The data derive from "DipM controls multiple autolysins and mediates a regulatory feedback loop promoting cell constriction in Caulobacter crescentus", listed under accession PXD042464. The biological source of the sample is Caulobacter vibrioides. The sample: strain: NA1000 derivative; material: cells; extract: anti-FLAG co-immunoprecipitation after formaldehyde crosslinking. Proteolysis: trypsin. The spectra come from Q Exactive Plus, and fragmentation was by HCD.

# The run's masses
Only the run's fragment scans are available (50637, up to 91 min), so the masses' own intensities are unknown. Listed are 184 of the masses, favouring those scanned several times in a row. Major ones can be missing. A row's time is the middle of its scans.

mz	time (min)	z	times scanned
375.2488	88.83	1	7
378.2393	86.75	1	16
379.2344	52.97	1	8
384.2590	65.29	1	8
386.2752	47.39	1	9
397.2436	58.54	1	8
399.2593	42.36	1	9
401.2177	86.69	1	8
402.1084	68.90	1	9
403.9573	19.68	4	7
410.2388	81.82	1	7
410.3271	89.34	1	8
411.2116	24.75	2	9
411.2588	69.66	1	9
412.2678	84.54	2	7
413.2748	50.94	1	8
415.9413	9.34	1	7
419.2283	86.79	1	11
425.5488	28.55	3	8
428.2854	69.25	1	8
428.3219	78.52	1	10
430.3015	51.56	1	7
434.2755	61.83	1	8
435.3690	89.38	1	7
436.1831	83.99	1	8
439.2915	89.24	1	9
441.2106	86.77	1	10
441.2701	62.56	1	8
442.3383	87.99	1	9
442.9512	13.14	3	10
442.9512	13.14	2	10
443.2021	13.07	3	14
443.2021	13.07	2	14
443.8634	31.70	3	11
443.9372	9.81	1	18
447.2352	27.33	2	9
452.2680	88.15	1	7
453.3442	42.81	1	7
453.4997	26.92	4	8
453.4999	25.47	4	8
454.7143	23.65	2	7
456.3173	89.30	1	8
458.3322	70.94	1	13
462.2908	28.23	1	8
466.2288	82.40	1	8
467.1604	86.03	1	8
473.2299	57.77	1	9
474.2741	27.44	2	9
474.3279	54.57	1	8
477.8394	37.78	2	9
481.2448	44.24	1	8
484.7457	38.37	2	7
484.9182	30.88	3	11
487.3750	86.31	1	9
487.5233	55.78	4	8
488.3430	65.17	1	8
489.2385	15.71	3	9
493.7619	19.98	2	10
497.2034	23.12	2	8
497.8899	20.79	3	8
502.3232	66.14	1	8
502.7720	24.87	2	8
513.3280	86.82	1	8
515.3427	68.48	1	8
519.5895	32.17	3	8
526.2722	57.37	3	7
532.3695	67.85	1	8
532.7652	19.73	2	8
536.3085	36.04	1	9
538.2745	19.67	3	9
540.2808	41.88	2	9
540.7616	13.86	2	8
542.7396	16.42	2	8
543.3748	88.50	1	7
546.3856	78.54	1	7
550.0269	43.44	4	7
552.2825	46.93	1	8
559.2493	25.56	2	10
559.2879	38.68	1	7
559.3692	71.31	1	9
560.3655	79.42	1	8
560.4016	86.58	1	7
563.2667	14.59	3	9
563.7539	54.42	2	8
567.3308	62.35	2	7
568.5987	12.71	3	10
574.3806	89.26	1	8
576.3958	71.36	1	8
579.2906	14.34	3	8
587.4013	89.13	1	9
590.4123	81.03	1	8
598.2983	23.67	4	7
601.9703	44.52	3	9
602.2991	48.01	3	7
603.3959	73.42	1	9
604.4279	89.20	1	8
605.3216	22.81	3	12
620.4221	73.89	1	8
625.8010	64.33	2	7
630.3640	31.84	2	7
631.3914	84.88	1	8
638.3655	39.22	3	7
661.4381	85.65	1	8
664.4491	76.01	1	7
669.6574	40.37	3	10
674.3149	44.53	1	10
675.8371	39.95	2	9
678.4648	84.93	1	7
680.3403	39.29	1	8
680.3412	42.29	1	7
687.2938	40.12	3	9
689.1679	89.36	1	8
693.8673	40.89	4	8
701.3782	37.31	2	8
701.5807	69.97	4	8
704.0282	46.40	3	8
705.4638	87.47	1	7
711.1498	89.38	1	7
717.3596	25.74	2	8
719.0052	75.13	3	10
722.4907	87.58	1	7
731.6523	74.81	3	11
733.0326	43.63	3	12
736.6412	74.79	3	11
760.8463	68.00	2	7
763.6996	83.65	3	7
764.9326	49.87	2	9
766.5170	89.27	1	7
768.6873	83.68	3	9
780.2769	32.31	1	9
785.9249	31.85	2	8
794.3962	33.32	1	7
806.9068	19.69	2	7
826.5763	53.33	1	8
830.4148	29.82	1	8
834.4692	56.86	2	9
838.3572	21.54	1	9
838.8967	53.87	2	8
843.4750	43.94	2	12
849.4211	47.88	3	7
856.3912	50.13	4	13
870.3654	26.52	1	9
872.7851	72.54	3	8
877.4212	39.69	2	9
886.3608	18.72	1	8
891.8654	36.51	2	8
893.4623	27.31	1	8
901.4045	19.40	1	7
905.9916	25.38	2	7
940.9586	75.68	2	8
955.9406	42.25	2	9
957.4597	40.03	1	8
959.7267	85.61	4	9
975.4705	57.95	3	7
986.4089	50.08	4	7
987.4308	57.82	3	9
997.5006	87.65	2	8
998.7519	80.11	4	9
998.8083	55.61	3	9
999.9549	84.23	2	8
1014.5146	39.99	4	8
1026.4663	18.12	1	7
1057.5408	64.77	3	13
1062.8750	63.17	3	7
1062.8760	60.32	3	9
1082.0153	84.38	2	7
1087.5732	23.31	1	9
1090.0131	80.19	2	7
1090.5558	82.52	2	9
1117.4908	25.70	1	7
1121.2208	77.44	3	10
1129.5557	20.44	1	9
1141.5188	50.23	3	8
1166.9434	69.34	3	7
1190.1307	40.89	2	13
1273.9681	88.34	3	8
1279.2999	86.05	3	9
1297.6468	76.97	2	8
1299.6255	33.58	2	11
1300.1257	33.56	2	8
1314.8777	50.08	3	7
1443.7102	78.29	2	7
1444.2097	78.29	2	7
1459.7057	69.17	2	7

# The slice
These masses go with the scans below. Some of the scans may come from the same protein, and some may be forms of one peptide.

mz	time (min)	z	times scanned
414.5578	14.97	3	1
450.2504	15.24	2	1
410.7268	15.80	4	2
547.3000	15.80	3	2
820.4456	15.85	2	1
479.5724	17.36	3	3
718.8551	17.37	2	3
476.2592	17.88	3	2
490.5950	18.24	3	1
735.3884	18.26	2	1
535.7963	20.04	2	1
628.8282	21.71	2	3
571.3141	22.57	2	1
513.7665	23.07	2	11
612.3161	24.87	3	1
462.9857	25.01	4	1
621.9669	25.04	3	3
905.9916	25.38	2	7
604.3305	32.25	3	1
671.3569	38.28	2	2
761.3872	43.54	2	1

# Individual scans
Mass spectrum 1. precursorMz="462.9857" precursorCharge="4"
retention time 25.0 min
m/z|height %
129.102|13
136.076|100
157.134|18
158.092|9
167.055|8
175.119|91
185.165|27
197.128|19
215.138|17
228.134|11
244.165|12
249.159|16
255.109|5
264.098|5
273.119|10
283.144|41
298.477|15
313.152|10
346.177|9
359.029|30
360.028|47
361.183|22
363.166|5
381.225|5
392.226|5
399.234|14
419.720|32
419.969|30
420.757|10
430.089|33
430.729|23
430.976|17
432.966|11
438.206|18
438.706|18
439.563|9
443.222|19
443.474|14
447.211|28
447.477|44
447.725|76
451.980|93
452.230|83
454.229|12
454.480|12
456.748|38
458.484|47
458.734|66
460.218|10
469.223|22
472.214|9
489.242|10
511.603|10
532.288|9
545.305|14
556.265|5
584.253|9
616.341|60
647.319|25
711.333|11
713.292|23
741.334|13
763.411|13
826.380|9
Peaks accounted for: none
Ranking: none found

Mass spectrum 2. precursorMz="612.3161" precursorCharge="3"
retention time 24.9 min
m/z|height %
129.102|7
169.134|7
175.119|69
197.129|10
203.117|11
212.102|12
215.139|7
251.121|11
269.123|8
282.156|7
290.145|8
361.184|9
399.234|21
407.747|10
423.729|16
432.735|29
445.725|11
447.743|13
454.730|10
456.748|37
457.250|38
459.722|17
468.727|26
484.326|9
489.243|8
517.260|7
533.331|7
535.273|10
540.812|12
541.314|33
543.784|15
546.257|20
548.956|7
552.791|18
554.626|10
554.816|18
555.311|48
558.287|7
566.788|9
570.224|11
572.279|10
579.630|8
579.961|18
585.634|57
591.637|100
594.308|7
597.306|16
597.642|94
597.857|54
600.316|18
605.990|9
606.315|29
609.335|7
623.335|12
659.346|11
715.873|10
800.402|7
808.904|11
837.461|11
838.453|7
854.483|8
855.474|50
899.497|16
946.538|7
Peaks accounted for: 175.119 y1 | 290.145 y2 | 361.184 y3 | 489.243 y4 | 899.497 y8 | 212.102 b3(2+) | 468.727 b7(2+) | 517.260 b8(2+) | 566.788 b9(2+) | 623.335 b10(2+) | 572.279 y5-H2O | 459.722 b7-H2O(2+) | 606.315 precursor-H2O(3+)
Ranking: {"EIRLERDPVITQADR plus an aluminium ion in place of three protons (+23.958 Da), site not determined": 0.90}
Source protein: Soluble lytic murein transglycosylase SdpA (sdpA, A0A0H3C7P1)

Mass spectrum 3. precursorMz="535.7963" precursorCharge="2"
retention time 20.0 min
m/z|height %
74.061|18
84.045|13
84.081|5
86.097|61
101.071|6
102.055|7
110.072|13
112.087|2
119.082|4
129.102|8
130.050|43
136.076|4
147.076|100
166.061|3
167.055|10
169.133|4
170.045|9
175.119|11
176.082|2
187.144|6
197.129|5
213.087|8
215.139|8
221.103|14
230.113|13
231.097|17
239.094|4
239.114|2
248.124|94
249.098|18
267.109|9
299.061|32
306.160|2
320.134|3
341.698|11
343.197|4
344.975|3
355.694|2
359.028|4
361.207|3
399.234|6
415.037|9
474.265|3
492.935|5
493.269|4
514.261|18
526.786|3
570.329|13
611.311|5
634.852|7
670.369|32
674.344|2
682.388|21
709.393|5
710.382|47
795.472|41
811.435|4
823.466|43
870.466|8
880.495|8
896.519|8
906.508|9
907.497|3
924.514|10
Peaks accounted for: 147.076 y1 | 248.124 y2 | 361.207 y3 | 399.234 b3 | 514.261 b4 | 611.311 b5 | 306.160 b5(2+) | 710.382 b6 | 355.694 b6(2+) | 823.466 b7 | 924.514 b8 | 130.050 y1-NH3 | 230.113 y2-H2O | 231.097 y2-NH3 | 343.197 y3-H2O | 811.435 y7-NH3 | 906.508 b8-H2O | 215.139 a2 | 682.388 a6 | 795.472 a7 | 896.519 a8 | 526.786 precursor-H2O(2+) | 169.133 int PV-CO | 197.129 int PV | 213.087 int DP | 74.061 imm(T) | 84.045 imm(E-H2O) | 86.097 imm(L/I) | 101.071 imm(Q) | 102.055 imm(E) | 112.087 imm(R-NH3)
Ranking: {"LERDPVITQ": 0.99}
Source protein: Soluble lytic murein transglycosylase SdpA (sdpA, A0A0H3C7P1)

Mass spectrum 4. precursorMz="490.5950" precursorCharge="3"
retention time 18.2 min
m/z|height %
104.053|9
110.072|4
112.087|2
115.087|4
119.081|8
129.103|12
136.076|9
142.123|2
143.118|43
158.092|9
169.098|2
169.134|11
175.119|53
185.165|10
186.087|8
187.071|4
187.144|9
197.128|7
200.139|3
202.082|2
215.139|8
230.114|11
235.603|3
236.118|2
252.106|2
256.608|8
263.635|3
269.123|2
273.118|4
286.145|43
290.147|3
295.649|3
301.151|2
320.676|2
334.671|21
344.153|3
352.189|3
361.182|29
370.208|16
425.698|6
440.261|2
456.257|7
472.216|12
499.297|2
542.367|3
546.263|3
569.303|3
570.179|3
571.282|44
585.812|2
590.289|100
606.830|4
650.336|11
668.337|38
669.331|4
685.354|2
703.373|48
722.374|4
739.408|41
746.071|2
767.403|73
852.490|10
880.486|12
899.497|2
Compared with scan 2, this peptide measures about 365.16 Da lighter. The peaks in common include scan 2's y1, y2, y3 and y8. Shifted by that mass, divided by the ion's charge: that scan's b7(2+) to 286.145 (b4(2+) here), b8(2+) to 334.671 (b5(2+) here).
Peaks accounted for: 175.119 y1 | 290.147 y2 | 361.182 y3 | 590.289 y5 | 295.649 y5(2+) | 703.373 y6 | 352.189 y6(2+) | 899.497 y8 | 585.812 y10(2+) | 650.336 y11(2+) | 456.257 b3 | 571.282 b4 | 286.145 b4(2+) | 668.337 b5 | 334.671 b5(2+) | 767.403 b6 | 880.486 b7 | 158.092 y1-NH3 | 273.118 y2-NH3 | 344.153 y3-NH3 | 472.216 y4-NH3 | 236.118 y4-H2O(2+) | 143.118 a1 | 739.408 a6 | 852.490 a7 | 169.134 int PV-CO | 187.071 int AD | 187.144 int IT-CO | 197.128 int PV | 215.139 int IT | 230.114 int TQ | 301.151 int TQA | 112.087 imm(R-NH3)
Ranking: {"[Carbamidomethyl]-LERDPVITQADR": 0.75}
Source protein: Soluble lytic murein transglycosylase SdpA (sdpA, A0A0H3C7P1), if the peptide is right

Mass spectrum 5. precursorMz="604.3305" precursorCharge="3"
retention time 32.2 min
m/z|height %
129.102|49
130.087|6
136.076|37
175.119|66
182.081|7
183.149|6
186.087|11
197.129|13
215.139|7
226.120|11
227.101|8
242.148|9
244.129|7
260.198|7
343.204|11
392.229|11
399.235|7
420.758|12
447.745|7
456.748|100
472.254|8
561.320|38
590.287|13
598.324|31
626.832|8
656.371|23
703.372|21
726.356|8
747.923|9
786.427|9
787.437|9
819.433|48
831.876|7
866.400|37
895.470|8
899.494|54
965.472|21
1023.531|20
Compared with scan 2, this peptide measures about 23.96 Da lighter. Recurring here: that scan's y1 and y8. Shifted by that mass, divided by the ion's charge: scan 2's b7(2+) to 456.748.
Peaks accounted for: 175.119 y1 | 590.287 y5 | 703.372 y6 | 899.494 y8 | 561.320 y14(3+) | 399.235 b3 | 456.748 b7(2+) | 895.470 b7-NH3 | 447.745 b7-H2O(2+) | 215.139 a2 | 598.324 precursor-H2O(3+) | 197.129 int PV
Ranking: {"EIRLERDPVITQADR": 0.90}
Source protein: Soluble lytic murein transglycosylase SdpA (sdpA, A0A0H3C7P1)

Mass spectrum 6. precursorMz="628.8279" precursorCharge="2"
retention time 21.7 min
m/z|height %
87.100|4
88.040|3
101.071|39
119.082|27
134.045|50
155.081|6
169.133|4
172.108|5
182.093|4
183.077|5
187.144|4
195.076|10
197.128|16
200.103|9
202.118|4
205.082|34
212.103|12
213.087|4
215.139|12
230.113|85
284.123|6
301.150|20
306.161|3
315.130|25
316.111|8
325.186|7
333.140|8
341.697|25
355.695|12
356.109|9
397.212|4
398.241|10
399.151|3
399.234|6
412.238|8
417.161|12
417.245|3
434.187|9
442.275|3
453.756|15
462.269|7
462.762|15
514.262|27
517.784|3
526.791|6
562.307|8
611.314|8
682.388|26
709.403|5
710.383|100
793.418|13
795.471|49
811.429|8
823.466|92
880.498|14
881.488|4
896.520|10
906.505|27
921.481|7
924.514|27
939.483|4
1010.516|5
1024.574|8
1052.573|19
Compared with scan 3, the neutral mass is about 186.06 Da heavier. Shared peaks include scan 3's b3, b4, b5, b5(2+), b6, b6(2+), b7 and b8. Moved by the same mass: scan 3's y1 to 333.140 (y3 here), y2 to 434.187 (y4 here).
Peaks accounted for: 134.045 y1 | 205.082 y2 | 333.140 y3 | 434.187 y4 | 399.234 b3 | 514.262 b4 | 611.314 b5 | 306.161 b5(2+) | 710.383 b6 | 355.695 b6(2+) | 823.466 b7 | 412.238 b7(2+) | 924.514 b8 | 462.762 b8(2+) | 1052.573 b9 | 526.791 b9(2+) | 562.307 b10(2+) | 315.130 y3-H2O | 316.111 y3-NH3 | 417.161 y4-NH3 | 906.505 b8-H2O | 453.756 b8-H2O(2+) | 517.784 b9-H2O(2+) | 215.139 a2 | 682.388 a6 | 795.471 a7 | 896.520 a8 | 1024.574 a9 | 169.133 int PV-CO | 172.108 int QA-CO | 197.128 int PV | 200.103 int QA | 202.118 int TQ-CO | 212.103 int TQ-H2O | 213.087 int DP | 230.113 int TQ | 301.150 int TQA | 88.040 imm(D) | 101.071 imm(Q)
Ranking: {"LERDPVITQAD": 0.99}
Source protein: Soluble lytic murein transglycosylase SdpA (sdpA, A0A0H3C7P1)

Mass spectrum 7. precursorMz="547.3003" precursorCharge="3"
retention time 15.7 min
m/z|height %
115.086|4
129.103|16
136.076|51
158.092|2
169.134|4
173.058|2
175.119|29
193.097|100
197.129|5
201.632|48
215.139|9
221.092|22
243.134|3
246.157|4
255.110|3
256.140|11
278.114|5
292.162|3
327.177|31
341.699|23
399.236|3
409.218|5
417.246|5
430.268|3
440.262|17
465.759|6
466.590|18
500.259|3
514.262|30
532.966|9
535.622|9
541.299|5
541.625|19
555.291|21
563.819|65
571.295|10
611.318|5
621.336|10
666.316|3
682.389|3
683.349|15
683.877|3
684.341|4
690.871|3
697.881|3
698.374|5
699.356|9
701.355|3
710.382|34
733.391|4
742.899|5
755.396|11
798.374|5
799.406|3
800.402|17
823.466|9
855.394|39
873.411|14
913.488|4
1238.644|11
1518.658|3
Relative to scan 6, this peptide measures about 383.24 Da heavier. Shared peaks include scan 6's b3, b4, b5, b6 and b7.
Peaks accounted for: 175.119 y1 | 246.157 y2 | 201.632 y3(2+) | 409.218 y7(2+) | 465.759 y8(2+) | 563.819 y10(2+) | 621.336 y11(2+) | 466.590 y12(3+) | 243.134 b2 | 399.236 b3 | 514.262 b4 | 611.318 b5 | 710.382 b6 | 823.466 b7 | 1238.644 b11 | 697.881 b12(2+) | 733.391 b13(2+) | 158.092 y1-NH3 | 500.259 y4-NH3 | 571.295 y5-NH3 | 698.374 y6-H2O | 699.356 y6-NH3 | 800.402 y7-NH3 | 913.488 y8-NH3 | 690.871 y12-NH3(2+) | 755.396 y13-NH3(2+) | 215.139 a2 | 682.389 a6 | 541.299 precursor-H2O(3+) | 541.625 precursor-NH3(3+) | 169.134 int PV-CO | 197.129 int PV
Ranking: {"LERDPVITQADRAR": 0.99}
Source protein: Soluble lytic murein transglycosylase SdpA (sdpA, A0A0H3C7P1)

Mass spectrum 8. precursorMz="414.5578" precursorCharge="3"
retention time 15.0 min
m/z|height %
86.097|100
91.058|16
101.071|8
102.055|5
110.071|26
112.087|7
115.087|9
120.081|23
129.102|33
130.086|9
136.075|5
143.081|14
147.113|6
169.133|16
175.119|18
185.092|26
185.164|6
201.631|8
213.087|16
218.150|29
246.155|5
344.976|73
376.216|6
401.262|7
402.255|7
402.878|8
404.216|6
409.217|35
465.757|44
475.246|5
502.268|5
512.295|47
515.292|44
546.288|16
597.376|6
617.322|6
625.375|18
Compared with scan 7, this peptide measures about 398.23 Da lighter. Recurring here: scan 7's y1, y2, y3(2+), y7(2+) and y8(2+). Moved by the same mass: that scan's b5 to 213.087 (b2 here).
Peaks accounted for: 175.119 y1 | 246.155 y2 | 402.255 y3 | 201.631 y3(2+) | 409.217 y7(2+) | 465.757 y8(2+) | 515.292 y9(2+) | 376.216 y10(3+) | 213.087 b2 | 185.092 a2 | 86.097 imm(L/I) | 101.071 imm(Q) | 112.087 imm(R-NH3)
Ranking: {"DPVITQADRAR": 0.99}
Source protein: Soluble lytic murein transglycosylase SdpA (sdpA, A0A0H3C7P1)
Likely co-fragmented peptide: RVAGQLAAAADAK (3+, m/z 414.57): 147.113 y1 | 218.150 y2 | 404.216 y4 | 475.246 y5 | 512.295 b5 | 546.288 y6 | 617.322 y7 | 625.375 b6

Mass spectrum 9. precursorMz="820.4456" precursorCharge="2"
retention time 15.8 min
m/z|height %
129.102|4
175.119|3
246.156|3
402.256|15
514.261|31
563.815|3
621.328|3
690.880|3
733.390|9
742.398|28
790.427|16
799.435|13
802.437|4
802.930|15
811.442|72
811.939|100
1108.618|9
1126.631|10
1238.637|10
The same neutral mass as scan 7, in a different charge state and at about the same time. Recurring here: scan 7's b4, b11, b13(2+), y1, y2, y10(2+) and y11(2+).
Peaks accounted for: 175.119 y1 | 246.156 y2 | 402.256 y3 | 1126.631 y10 | 563.815 y10(2+) | 621.328 y11(2+) | 514.261 b4 | 1238.637 b11 | 733.390 b13(2+) | 1108.618 y10-H2O | 811.442 precursor-H2O(2+) | 811.939 precursor-NH3(2+)
Ranking: {"LERDPVITQADRAR": 0.90}
Source protein: Soluble lytic murein transglycosylase SdpA (sdpA, A0A0H3C7P1)

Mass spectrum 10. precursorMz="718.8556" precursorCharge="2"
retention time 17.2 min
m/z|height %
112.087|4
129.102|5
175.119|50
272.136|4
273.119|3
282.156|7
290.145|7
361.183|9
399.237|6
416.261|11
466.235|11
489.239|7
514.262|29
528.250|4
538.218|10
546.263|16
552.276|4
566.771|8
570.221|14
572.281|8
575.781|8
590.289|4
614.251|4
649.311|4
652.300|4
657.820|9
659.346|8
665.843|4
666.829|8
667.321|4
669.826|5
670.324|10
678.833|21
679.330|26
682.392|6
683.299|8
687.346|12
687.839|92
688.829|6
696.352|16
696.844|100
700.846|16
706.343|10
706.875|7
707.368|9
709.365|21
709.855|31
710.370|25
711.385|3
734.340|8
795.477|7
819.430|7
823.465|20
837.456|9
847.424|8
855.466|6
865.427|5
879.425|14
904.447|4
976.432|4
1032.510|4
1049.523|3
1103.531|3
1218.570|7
Compared with scan 2, the neutral mass is about 398.23 Da lighter. Shared peaks include scan 2's y1, y2, y3 and y4.
Peaks accounted for: 175.119 y1 | 290.145 y2 | 361.183 y3 | 489.239 y4 | 590.289 y5 | 399.237 b3 | 538.218 b4 | 734.340 b6 | 847.424 b7 | 272.136 y2-H2O | 273.119 y2-NH3 | 572.281 y5-H2O | 706.343 a6 | 819.430 a7 | 709.855 precursor-H2O(2+) | 112.087 imm(R-NH3)
Ranking: {"LERDPVITQADR + an aluminium ion in place of three protons (+23.958 Da) (site open)": 0.90}
Source protein: Soluble lytic murein transglycosylase SdpA (sdpA, A0A0H3C7P1)

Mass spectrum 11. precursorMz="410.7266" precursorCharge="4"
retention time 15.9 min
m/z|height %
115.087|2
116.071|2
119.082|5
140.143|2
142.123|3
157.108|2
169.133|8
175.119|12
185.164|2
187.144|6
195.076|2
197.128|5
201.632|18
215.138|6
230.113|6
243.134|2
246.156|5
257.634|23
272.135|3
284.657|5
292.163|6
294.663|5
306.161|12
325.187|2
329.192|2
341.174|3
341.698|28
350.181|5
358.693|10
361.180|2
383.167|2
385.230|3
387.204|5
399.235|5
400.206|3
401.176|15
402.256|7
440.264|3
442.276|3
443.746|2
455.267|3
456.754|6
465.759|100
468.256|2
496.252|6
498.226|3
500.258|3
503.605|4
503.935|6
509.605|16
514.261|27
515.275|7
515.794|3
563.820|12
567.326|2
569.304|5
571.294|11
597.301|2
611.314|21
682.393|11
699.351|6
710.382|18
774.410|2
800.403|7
The same neutral mass as scan 9, at another charge and at about the same time. The peaks in common include scan 9's b4, y1, y2, y3 and y10(2+).
Peaks accounted for: 175.119 y1 | 246.156 y2 | 402.256 y3 | 201.632 y3(2+) | 294.663 y5(2+) | 358.693 y6(2+) | 465.759 y8(2+) | 563.820 y10(2+) | 509.605 y13(3+) | 243.134 b2 | 399.235 b3 | 514.261 b4 | 257.634 b4(2+) | 611.314 b5 | 306.161 b5(2+) | 710.382 b6 | 157.108 y1-H2O | 385.230 y3-NH3 | 500.258 y4-NH3 | 571.294 y5-NH3 | 699.351 y6-NH3 | 350.181 y6-NH3(2+) | 800.403 y7-NH3 | 456.754 y8-H2O(2+) | 496.252 b4-H2O | 215.138 a2 | 169.133 int PV-CO | 197.128 int PV | 230.113 int TQ | 272.135 int RD | 383.167 int ERD-H2O | 401.176 int ERD | 468.256 int RDPV
Ranking: {"LERDPVITQADRAR": 0.99}
Source protein: Soluble lytic murein transglycosylase SdpA (sdpA, A0A0H3C7P1)

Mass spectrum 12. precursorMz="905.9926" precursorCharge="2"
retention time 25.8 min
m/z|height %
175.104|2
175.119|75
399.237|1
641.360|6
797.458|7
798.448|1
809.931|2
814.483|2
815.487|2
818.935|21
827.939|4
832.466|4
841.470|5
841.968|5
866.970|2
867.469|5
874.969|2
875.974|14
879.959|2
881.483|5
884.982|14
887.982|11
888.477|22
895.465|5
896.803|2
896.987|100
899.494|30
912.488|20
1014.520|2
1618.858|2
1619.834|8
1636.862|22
Same neutral mass as scan 5, in a different charge state, but 6 min earlier. The peaks in common include scan 5's b3, y1 and y8.
Peaks accounted for: 175.119 y1 | 899.494 y8 | 1014.520 y9 | 841.470 y14(2+) | 399.237 b3 | 641.360 b5 | 797.458 b6 | 912.488 b7 | 1636.862 b14 | 818.935 b14(2+) | 881.483 y8-H2O | 832.466 y14-H2O(2+) | 895.465 b7-NH3 | 1618.858 b14-H2O | 1619.834 b14-NH3 | 809.931 b14-H2O(2+) | 896.987 precursor-H2O(2+) | 841.968 y14(2+) isotope
Ranking: {"EIRLERDPVITQADR": 0.90}
Source protein: Soluble lytic murein transglycosylase SdpA (sdpA, A0A0H3C7P1)

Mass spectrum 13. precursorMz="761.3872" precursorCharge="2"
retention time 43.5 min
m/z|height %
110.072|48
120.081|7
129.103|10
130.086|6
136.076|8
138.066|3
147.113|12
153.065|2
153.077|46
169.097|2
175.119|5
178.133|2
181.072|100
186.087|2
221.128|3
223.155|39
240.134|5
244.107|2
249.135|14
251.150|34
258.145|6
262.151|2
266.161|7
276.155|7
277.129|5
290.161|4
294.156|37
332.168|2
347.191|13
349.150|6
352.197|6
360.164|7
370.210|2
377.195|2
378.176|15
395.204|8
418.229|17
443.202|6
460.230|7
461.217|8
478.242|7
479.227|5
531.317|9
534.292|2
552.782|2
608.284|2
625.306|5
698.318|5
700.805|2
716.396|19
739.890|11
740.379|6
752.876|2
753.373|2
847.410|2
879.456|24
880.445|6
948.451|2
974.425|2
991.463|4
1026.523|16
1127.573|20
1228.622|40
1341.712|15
Peaks accounted for: 147.113 y1 | 276.155 y2 | 347.191 y3 | 418.229 y4 | 531.317 y5 | 716.396 y7 | 879.456 y8 | 1026.523 y9 | 1127.573 y10 | 1228.622 y11 | 1341.712 y12 | 181.072 b1 | 294.156 b2 | 395.204 b3 | 991.463 b8 | 552.782 b9(2+) | 129.103 y1-H2O | 130.086 y1-NH3 | 258.145 y2-H2O | 377.195 b3-H2O | 478.242 b4-H2O | 625.306 b5-H2O | 153.077 a1 | 266.161 a2 | 752.876 precursor-NH3(2+) | 186.087 int GQ | 349.150 int YGQ | 370.210 int GQLA | 110.072 imm(H) | 120.081 imm(F) | 136.076 imm(Y) | 753.373 precursor-NH3(2+) isotope
Ranking: {"[Carbamyl]-HITTFYGQLAAEK": 0.85}
Source protein: Soluble lytic murein transglycosylase SdpA (sdpA, A0A0H3C7P1)

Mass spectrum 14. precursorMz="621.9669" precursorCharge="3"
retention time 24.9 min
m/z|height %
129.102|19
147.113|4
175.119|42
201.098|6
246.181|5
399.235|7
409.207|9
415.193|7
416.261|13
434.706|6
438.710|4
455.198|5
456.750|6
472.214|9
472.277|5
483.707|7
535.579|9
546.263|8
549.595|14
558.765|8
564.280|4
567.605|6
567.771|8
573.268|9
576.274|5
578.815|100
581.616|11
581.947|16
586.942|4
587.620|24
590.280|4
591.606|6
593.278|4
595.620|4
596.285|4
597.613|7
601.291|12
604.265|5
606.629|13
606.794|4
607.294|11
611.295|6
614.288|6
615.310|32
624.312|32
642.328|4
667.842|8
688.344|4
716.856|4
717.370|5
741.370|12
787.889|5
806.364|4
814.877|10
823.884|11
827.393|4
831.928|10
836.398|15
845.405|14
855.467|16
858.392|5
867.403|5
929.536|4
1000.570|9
Peaks accounted for: 175.119 y1 | 590.280 y5 | 399.235 b3 | 688.344 b11(2+) | 787.889 b13(2+) | 845.405 b14(2+) | 472.214 y4-NH3 | 573.268 y5-NH3 | 836.398 b14-H2O(2+)
Ranking: {"EIRLERDPVITQADR with an iron(III) ion in place of three protons (+52.911 Da) (unlocalised)": 0.40}
Source protein: Soluble lytic murein transglycosylase SdpA (sdpA, A0A0H3C7P1), if the peptide is right

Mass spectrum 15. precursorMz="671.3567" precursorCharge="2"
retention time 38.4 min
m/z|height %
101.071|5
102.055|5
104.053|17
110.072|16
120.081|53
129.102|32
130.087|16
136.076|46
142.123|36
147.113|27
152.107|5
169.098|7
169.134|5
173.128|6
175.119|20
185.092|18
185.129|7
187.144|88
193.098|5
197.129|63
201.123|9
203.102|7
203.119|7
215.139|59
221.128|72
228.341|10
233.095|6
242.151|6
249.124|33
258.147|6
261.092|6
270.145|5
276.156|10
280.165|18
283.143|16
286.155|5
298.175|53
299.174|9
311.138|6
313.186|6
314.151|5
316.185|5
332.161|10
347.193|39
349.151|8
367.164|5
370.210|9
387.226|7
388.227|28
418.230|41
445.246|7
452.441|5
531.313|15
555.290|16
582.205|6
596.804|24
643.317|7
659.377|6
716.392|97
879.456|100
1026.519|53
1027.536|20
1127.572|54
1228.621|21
Against scan 13, the neutral mass is about 180.06 Da lighter. Recurring here: that scan's y3, y4, y5, y7, y8, y9, y10 and y11. Shifted by that mass: scan 13's b3 to 215.139 (b2 here).
Peaks accounted for: 147.113 y1 | 276.156 y2 | 347.193 y3 | 418.230 y4 | 531.313 y5 | 659.377 y6 | 716.392 y7 | 879.456 y8 | 1026.519 y9 | 1127.572 y10 | 1228.621 y11 | 215.139 b2 | 316.185 b3 | 129.102 y1-H2O | 130.087 y1-NH3 | 258.147 y2-H2O | 555.290 y10-H2O(2+) | 197.129 b2-H2O | 298.175 b3-H2O | 445.246 b4-H2O | 187.144 a2 | 185.092 int TT-H2O | 185.129 int LA | 203.102 int TT | 221.128 int TF-CO | 242.151 int QL | 249.124 int TF | 283.143 int FY-CO | 299.174 int GQL | 311.138 int FY | 313.186 int QLA | 349.151 int YGQ | 370.210 int GQLA | 101.071 imm(Q) | 102.055 imm(E) | 120.081 imm(F) | 136.076 imm(Y)
Ranking: {"ITTFYGQLAAEK": 0.99}
Source protein: Soluble lytic murein transglycosylase SdpA (sdpA, A0A0H3C7P1)

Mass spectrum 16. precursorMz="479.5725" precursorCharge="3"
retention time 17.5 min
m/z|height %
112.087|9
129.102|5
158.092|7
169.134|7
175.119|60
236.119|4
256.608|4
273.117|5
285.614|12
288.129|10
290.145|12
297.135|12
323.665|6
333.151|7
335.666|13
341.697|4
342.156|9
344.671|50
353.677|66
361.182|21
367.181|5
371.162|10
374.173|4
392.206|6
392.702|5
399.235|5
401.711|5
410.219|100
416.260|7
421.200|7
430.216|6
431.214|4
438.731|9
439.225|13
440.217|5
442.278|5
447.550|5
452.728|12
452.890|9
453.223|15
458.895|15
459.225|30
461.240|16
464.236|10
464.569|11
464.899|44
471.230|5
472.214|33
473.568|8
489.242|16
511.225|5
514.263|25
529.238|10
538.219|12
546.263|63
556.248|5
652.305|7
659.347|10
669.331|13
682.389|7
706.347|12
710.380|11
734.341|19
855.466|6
The same neutral mass as scan 10, at another charge and at about the same time. Shared peaks include scan 10's b3, b4, b6, y1, y2, y3 and y4.
Peaks accounted for: 175.119 y1 | 290.145 y2 | 361.182 y3 | 489.242 y4 | 399.235 b3 | 538.219 b4 | 734.341 b6 | 158.092 y1-NH3 | 273.117 y2-NH3 | 471.230 y4-H2O | 472.214 y4-NH3 | 236.119 y4-H2O(2+) | 511.225 y9-NH3(2+) | 706.347 a6 | 473.568 precursor-H2O(3+) | 112.087 imm(R-NH3)
Ranking: {"LERDPVITQADR with an aluminium ion in place of three protons (+23.958 Da); the site is not settled": 0.90}
Source protein: Soluble lytic murein transglycosylase SdpA (sdpA, A0A0H3C7P1)

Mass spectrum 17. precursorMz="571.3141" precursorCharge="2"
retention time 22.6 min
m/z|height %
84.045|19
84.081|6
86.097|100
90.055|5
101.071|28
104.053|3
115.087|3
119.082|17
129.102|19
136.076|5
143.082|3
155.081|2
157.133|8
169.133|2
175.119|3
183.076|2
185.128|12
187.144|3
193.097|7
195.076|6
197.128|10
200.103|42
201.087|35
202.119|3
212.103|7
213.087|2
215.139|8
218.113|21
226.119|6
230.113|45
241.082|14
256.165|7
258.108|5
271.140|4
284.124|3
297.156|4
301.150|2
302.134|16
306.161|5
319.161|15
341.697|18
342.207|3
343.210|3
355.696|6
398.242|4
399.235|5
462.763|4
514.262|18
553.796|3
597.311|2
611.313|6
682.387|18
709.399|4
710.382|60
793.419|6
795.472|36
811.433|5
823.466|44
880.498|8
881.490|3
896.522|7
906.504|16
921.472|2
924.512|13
Compared with scan 3, this peptide measures about 71.04 Da heavier. Shared peaks include scan 3's b3, b4, b5, b5(2+), b6, b6(2+), b7 and b8. Shifted by that mass: scan 3's y1 to 218.113 (y2 here), y2 to 319.161 (y3 here).
Peaks accounted for: 90.055 y1 | 218.113 y2 | 319.161 y3 | 399.235 b3 | 514.262 b4 | 611.313 b5 | 306.161 b5(2+) | 710.382 b6 | 355.696 b6(2+) | 823.466 b7 | 924.512 b8 | 462.763 b8(2+) | 200.103 y2-H2O | 201.087 y2-NH3 | 301.150 y3-H2O | 302.134 y3-NH3 | 881.490 y8-H2O | 297.156 b5-H2O(2+) | 906.504 b8-H2O | 215.139 a2 | 682.387 a6 | 795.472 a7 | 896.522 a8 | 169.133 int PV-CO | 197.128 int PV | 202.119 int TQ-CO | 212.103 int TQ-H2O | 213.087 int DP | 230.113 int TQ | 84.045 imm(E-H2O) | 86.097 imm(L/I) | 101.071 imm(Q)
Ranking: {"LERDPVITQA": 0.99}
Source protein: Soluble lytic murein transglycosylase SdpA (sdpA, A0A0H3C7P1)

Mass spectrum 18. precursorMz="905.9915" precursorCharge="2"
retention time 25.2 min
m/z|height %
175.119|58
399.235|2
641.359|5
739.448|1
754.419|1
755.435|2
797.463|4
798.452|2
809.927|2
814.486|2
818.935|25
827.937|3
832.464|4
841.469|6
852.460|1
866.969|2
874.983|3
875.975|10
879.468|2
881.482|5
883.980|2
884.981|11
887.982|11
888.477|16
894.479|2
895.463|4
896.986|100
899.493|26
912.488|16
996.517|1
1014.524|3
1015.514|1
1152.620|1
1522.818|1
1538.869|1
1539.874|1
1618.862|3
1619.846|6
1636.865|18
The same neutral mass as scan 5, at another charge, but 7 min earlier. The peaks in common include scan 5's b3, y1 and y8.
Peaks accounted for: 175.119 y1 | 899.493 y8 | 1014.524 y9 | 841.469 y14(2+) | 399.235 b3 | 641.359 b5 | 797.463 b6 | 912.488 b7 | 1636.865 b14 | 818.935 b14(2+) | 881.482 y8-H2O | 996.517 y9-H2O | 1152.620 y10-H2O | 832.464 y14-H2O(2+) | 894.479 b7-H2O | 895.463 b7-NH3 | 1618.862 b14-H2O | 1619.846 b14-NH3 | 809.927 b14-H2O(2+) | 896.986 precursor-H2O(2+)
Ranking: {"EIRLERDPVITQADR": 0.90}
Source protein: Soluble lytic murein transglycosylase SdpA (sdpA, A0A0H3C7P1)

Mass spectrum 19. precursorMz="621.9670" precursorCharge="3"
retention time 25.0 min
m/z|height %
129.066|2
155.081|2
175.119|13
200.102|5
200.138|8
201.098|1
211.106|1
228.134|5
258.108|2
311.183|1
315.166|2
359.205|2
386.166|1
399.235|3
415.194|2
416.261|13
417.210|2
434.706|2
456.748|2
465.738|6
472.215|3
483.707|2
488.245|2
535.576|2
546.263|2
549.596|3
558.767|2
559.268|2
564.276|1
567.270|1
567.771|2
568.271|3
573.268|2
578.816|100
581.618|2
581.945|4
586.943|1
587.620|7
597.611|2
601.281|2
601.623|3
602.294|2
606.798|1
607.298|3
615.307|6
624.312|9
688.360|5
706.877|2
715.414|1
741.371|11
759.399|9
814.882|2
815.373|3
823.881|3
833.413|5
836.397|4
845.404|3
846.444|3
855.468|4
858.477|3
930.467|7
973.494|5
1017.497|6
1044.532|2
Peaks accounted for: none
Ranking: unknown

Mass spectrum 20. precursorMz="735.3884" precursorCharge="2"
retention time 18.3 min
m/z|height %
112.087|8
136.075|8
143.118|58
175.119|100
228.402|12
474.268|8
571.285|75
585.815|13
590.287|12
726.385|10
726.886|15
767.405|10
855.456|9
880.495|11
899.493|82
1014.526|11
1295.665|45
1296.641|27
Peaks accounted for: 175.119 y1 | 590.287 y5 | 899.493 y8 | 1014.526 y9 | 585.815 y10(2+) | 571.285 b4 | 767.405 b6 | 880.495 b7 | 1295.665 b11 | 726.385 precursor-H2O(2+) | 726.886 precursor-NH3(2+) | 112.087 imm(R-NH3)
Ranking: {"LE[Carbamidomethyl]RDPVITQADR": 0.45, "[Carbamidomethyl]-LERDPVITQADR": 0.30}
Too few site-determining ions to place the modification firmly.
Source protein: Soluble lytic murein transglycosylase SdpA (sdpA, A0A0H3C7P1), if the peptide is right

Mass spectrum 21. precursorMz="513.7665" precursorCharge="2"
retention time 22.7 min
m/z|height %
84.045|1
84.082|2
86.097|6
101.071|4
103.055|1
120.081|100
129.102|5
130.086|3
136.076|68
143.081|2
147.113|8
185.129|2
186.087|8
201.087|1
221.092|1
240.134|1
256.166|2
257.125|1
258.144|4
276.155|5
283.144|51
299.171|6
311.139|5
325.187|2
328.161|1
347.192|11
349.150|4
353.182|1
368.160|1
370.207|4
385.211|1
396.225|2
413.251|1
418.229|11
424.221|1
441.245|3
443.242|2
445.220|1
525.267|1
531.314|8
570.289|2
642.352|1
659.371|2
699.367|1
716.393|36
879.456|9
Against scan 15, this peptide measures about 315.18 Da lighter. Recurring here: scan 15's y1, y2, y3, y4, y5, y6, y7 and y8.
Peaks accounted for: 147.113 y1 | 276.155 y2 | 347.192 y3 | 418.229 y4 | 531.314 y5 | 659.371 y6 | 716.393 y7 | 879.456 y8 | 311.139 b2 | 368.160 b3 | 129.102 y1-H2O | 130.086 y1-NH3 | 258.144 y2-H2O | 699.367 y7-NH3 | 283.144 a2 | 143.081 int AA | 185.129 int LA | 186.087 int GQ | 201.087 int AE | 221.092 int YG | 256.166 int LAA | 299.171 int GQL | 349.150 int YGQ | 370.207 int GQLA | 385.211 int LAAE | 84.045 imm(E-H2O) | 84.082 imm(K-NH3) | 86.097 imm(L/I) | 101.071 imm(Q) | 120.081 imm(F) | 136.076 imm(Y)
Ranking: {"FYGQLAAEK": 0.99}
Source protein: Soluble lytic murein transglycosylase SdpA (sdpA, A0A0H3C7P1)

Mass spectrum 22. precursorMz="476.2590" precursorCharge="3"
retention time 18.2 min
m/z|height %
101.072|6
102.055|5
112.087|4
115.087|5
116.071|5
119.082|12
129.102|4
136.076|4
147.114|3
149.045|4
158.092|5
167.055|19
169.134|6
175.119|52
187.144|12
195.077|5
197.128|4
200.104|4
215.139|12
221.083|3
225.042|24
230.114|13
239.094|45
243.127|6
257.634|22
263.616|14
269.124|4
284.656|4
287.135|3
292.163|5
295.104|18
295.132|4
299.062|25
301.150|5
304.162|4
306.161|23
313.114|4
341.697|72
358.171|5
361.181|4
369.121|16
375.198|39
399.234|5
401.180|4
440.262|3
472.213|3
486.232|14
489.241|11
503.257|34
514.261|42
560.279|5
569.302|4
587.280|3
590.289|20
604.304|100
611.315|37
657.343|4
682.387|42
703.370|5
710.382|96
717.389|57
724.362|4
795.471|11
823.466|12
Peaks accounted for: none
Ranking: no peptide assigned

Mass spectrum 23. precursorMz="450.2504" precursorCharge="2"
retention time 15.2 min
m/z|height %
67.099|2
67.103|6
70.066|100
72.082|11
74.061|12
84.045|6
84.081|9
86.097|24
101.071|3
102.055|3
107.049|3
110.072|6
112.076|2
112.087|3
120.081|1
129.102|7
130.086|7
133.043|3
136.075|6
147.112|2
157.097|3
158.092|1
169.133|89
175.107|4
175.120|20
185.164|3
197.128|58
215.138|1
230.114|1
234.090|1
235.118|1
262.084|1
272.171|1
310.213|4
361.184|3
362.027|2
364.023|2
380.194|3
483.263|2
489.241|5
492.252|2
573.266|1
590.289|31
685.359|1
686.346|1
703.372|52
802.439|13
Compared with scan 5, this peptide measures about 911.48 Da lighter. The peaks in common include that scan's y1, y5 and y6.
Peaks accounted for: 175.120 y1 | 361.184 y3 | 489.241 y4 | 590.289 y5 | 703.372 y6 | 802.439 y7 | 197.128 b2 | 310.213 b3 | 158.092 y1-NH3 | 573.266 y5-NH3 | 685.359 y6-H2O | 686.346 y6-NH3 | 169.133 a2 | 215.138 int IT | 230.114 int TQ | 70.066 imm(P) | 72.082 imm(V) | 74.061 imm(T) | 84.045 imm(Q-NH3) | 86.097 imm(L/I) | 101.071 imm(Q) | 112.087 imm(R-NH3)
Ranking: {"PVITQADR": 0.99}
Source protein: Soluble lytic murein transglycosylase SdpA (sdpA, A0A0H3C7P1)

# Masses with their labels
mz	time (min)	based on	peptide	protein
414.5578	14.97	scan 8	DPVITQADRAR	sdpA
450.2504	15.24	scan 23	PVITQADR	sdpA
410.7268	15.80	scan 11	LERDPVITQADRAR	sdpA
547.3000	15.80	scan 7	LERDPVITQADRAR	sdpA
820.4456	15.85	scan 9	LERDPVITQADRAR	sdpA
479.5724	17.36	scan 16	LERDPVITQADR + an aluminium ion in place of three protons (+23.958 Da) (site open)	sdpA
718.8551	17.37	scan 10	LERDPVITQADR + an aluminium ion in place of three protons (+23.958 Da) (site open)	sdpA
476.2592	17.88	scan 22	unknown	-
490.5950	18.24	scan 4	[Carbamidomethyl]-LERDPVITQADR (uncertain)	sdpA, if the peptide is right
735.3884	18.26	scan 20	LE[Carbamidomethyl]RDPVITQADR (only a guess)	sdpA, if the peptide is right
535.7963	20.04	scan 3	LERDPVITQ	sdpA
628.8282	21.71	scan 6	LERDPVITQAD	sdpA
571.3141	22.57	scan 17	LERDPVITQA	sdpA
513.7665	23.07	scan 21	FYGQLAAEK	sdpA
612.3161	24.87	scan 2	EIRLERDPVITQADR, carrying an aluminium ion in place of three protons (+23.958 Da) at an undetermined site	sdpA
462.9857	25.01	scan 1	unknown	-
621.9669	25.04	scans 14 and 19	EIRLERDPVITQADR with an iron(III) ion in place of three protons (+52.911 Da); the site is not settled (only a guess)	sdpA, if the peptide is right
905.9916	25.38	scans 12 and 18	EIRLERDPVITQADR	sdpA
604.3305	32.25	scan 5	EIRLERDPVITQADR	sdpA
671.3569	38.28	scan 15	ITTFYGQLAAEK	sdpA
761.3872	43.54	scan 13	[Carbamyl]-HITTFYGQLAAEK	sdpA

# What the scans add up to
- Scans 2, 3, 5, 6, 7, 8, 9, 10, 11, 12, 13, 15, 16, 17, 18, 21 and 23: 11 peptides of Soluble lytic murein transglycosylase SdpA (sdpA, A0A0H3C7P1). These scans cover residues 406-418 and 423-439 of its 699 residues. Scans 4, 14 and 20 may belong here too.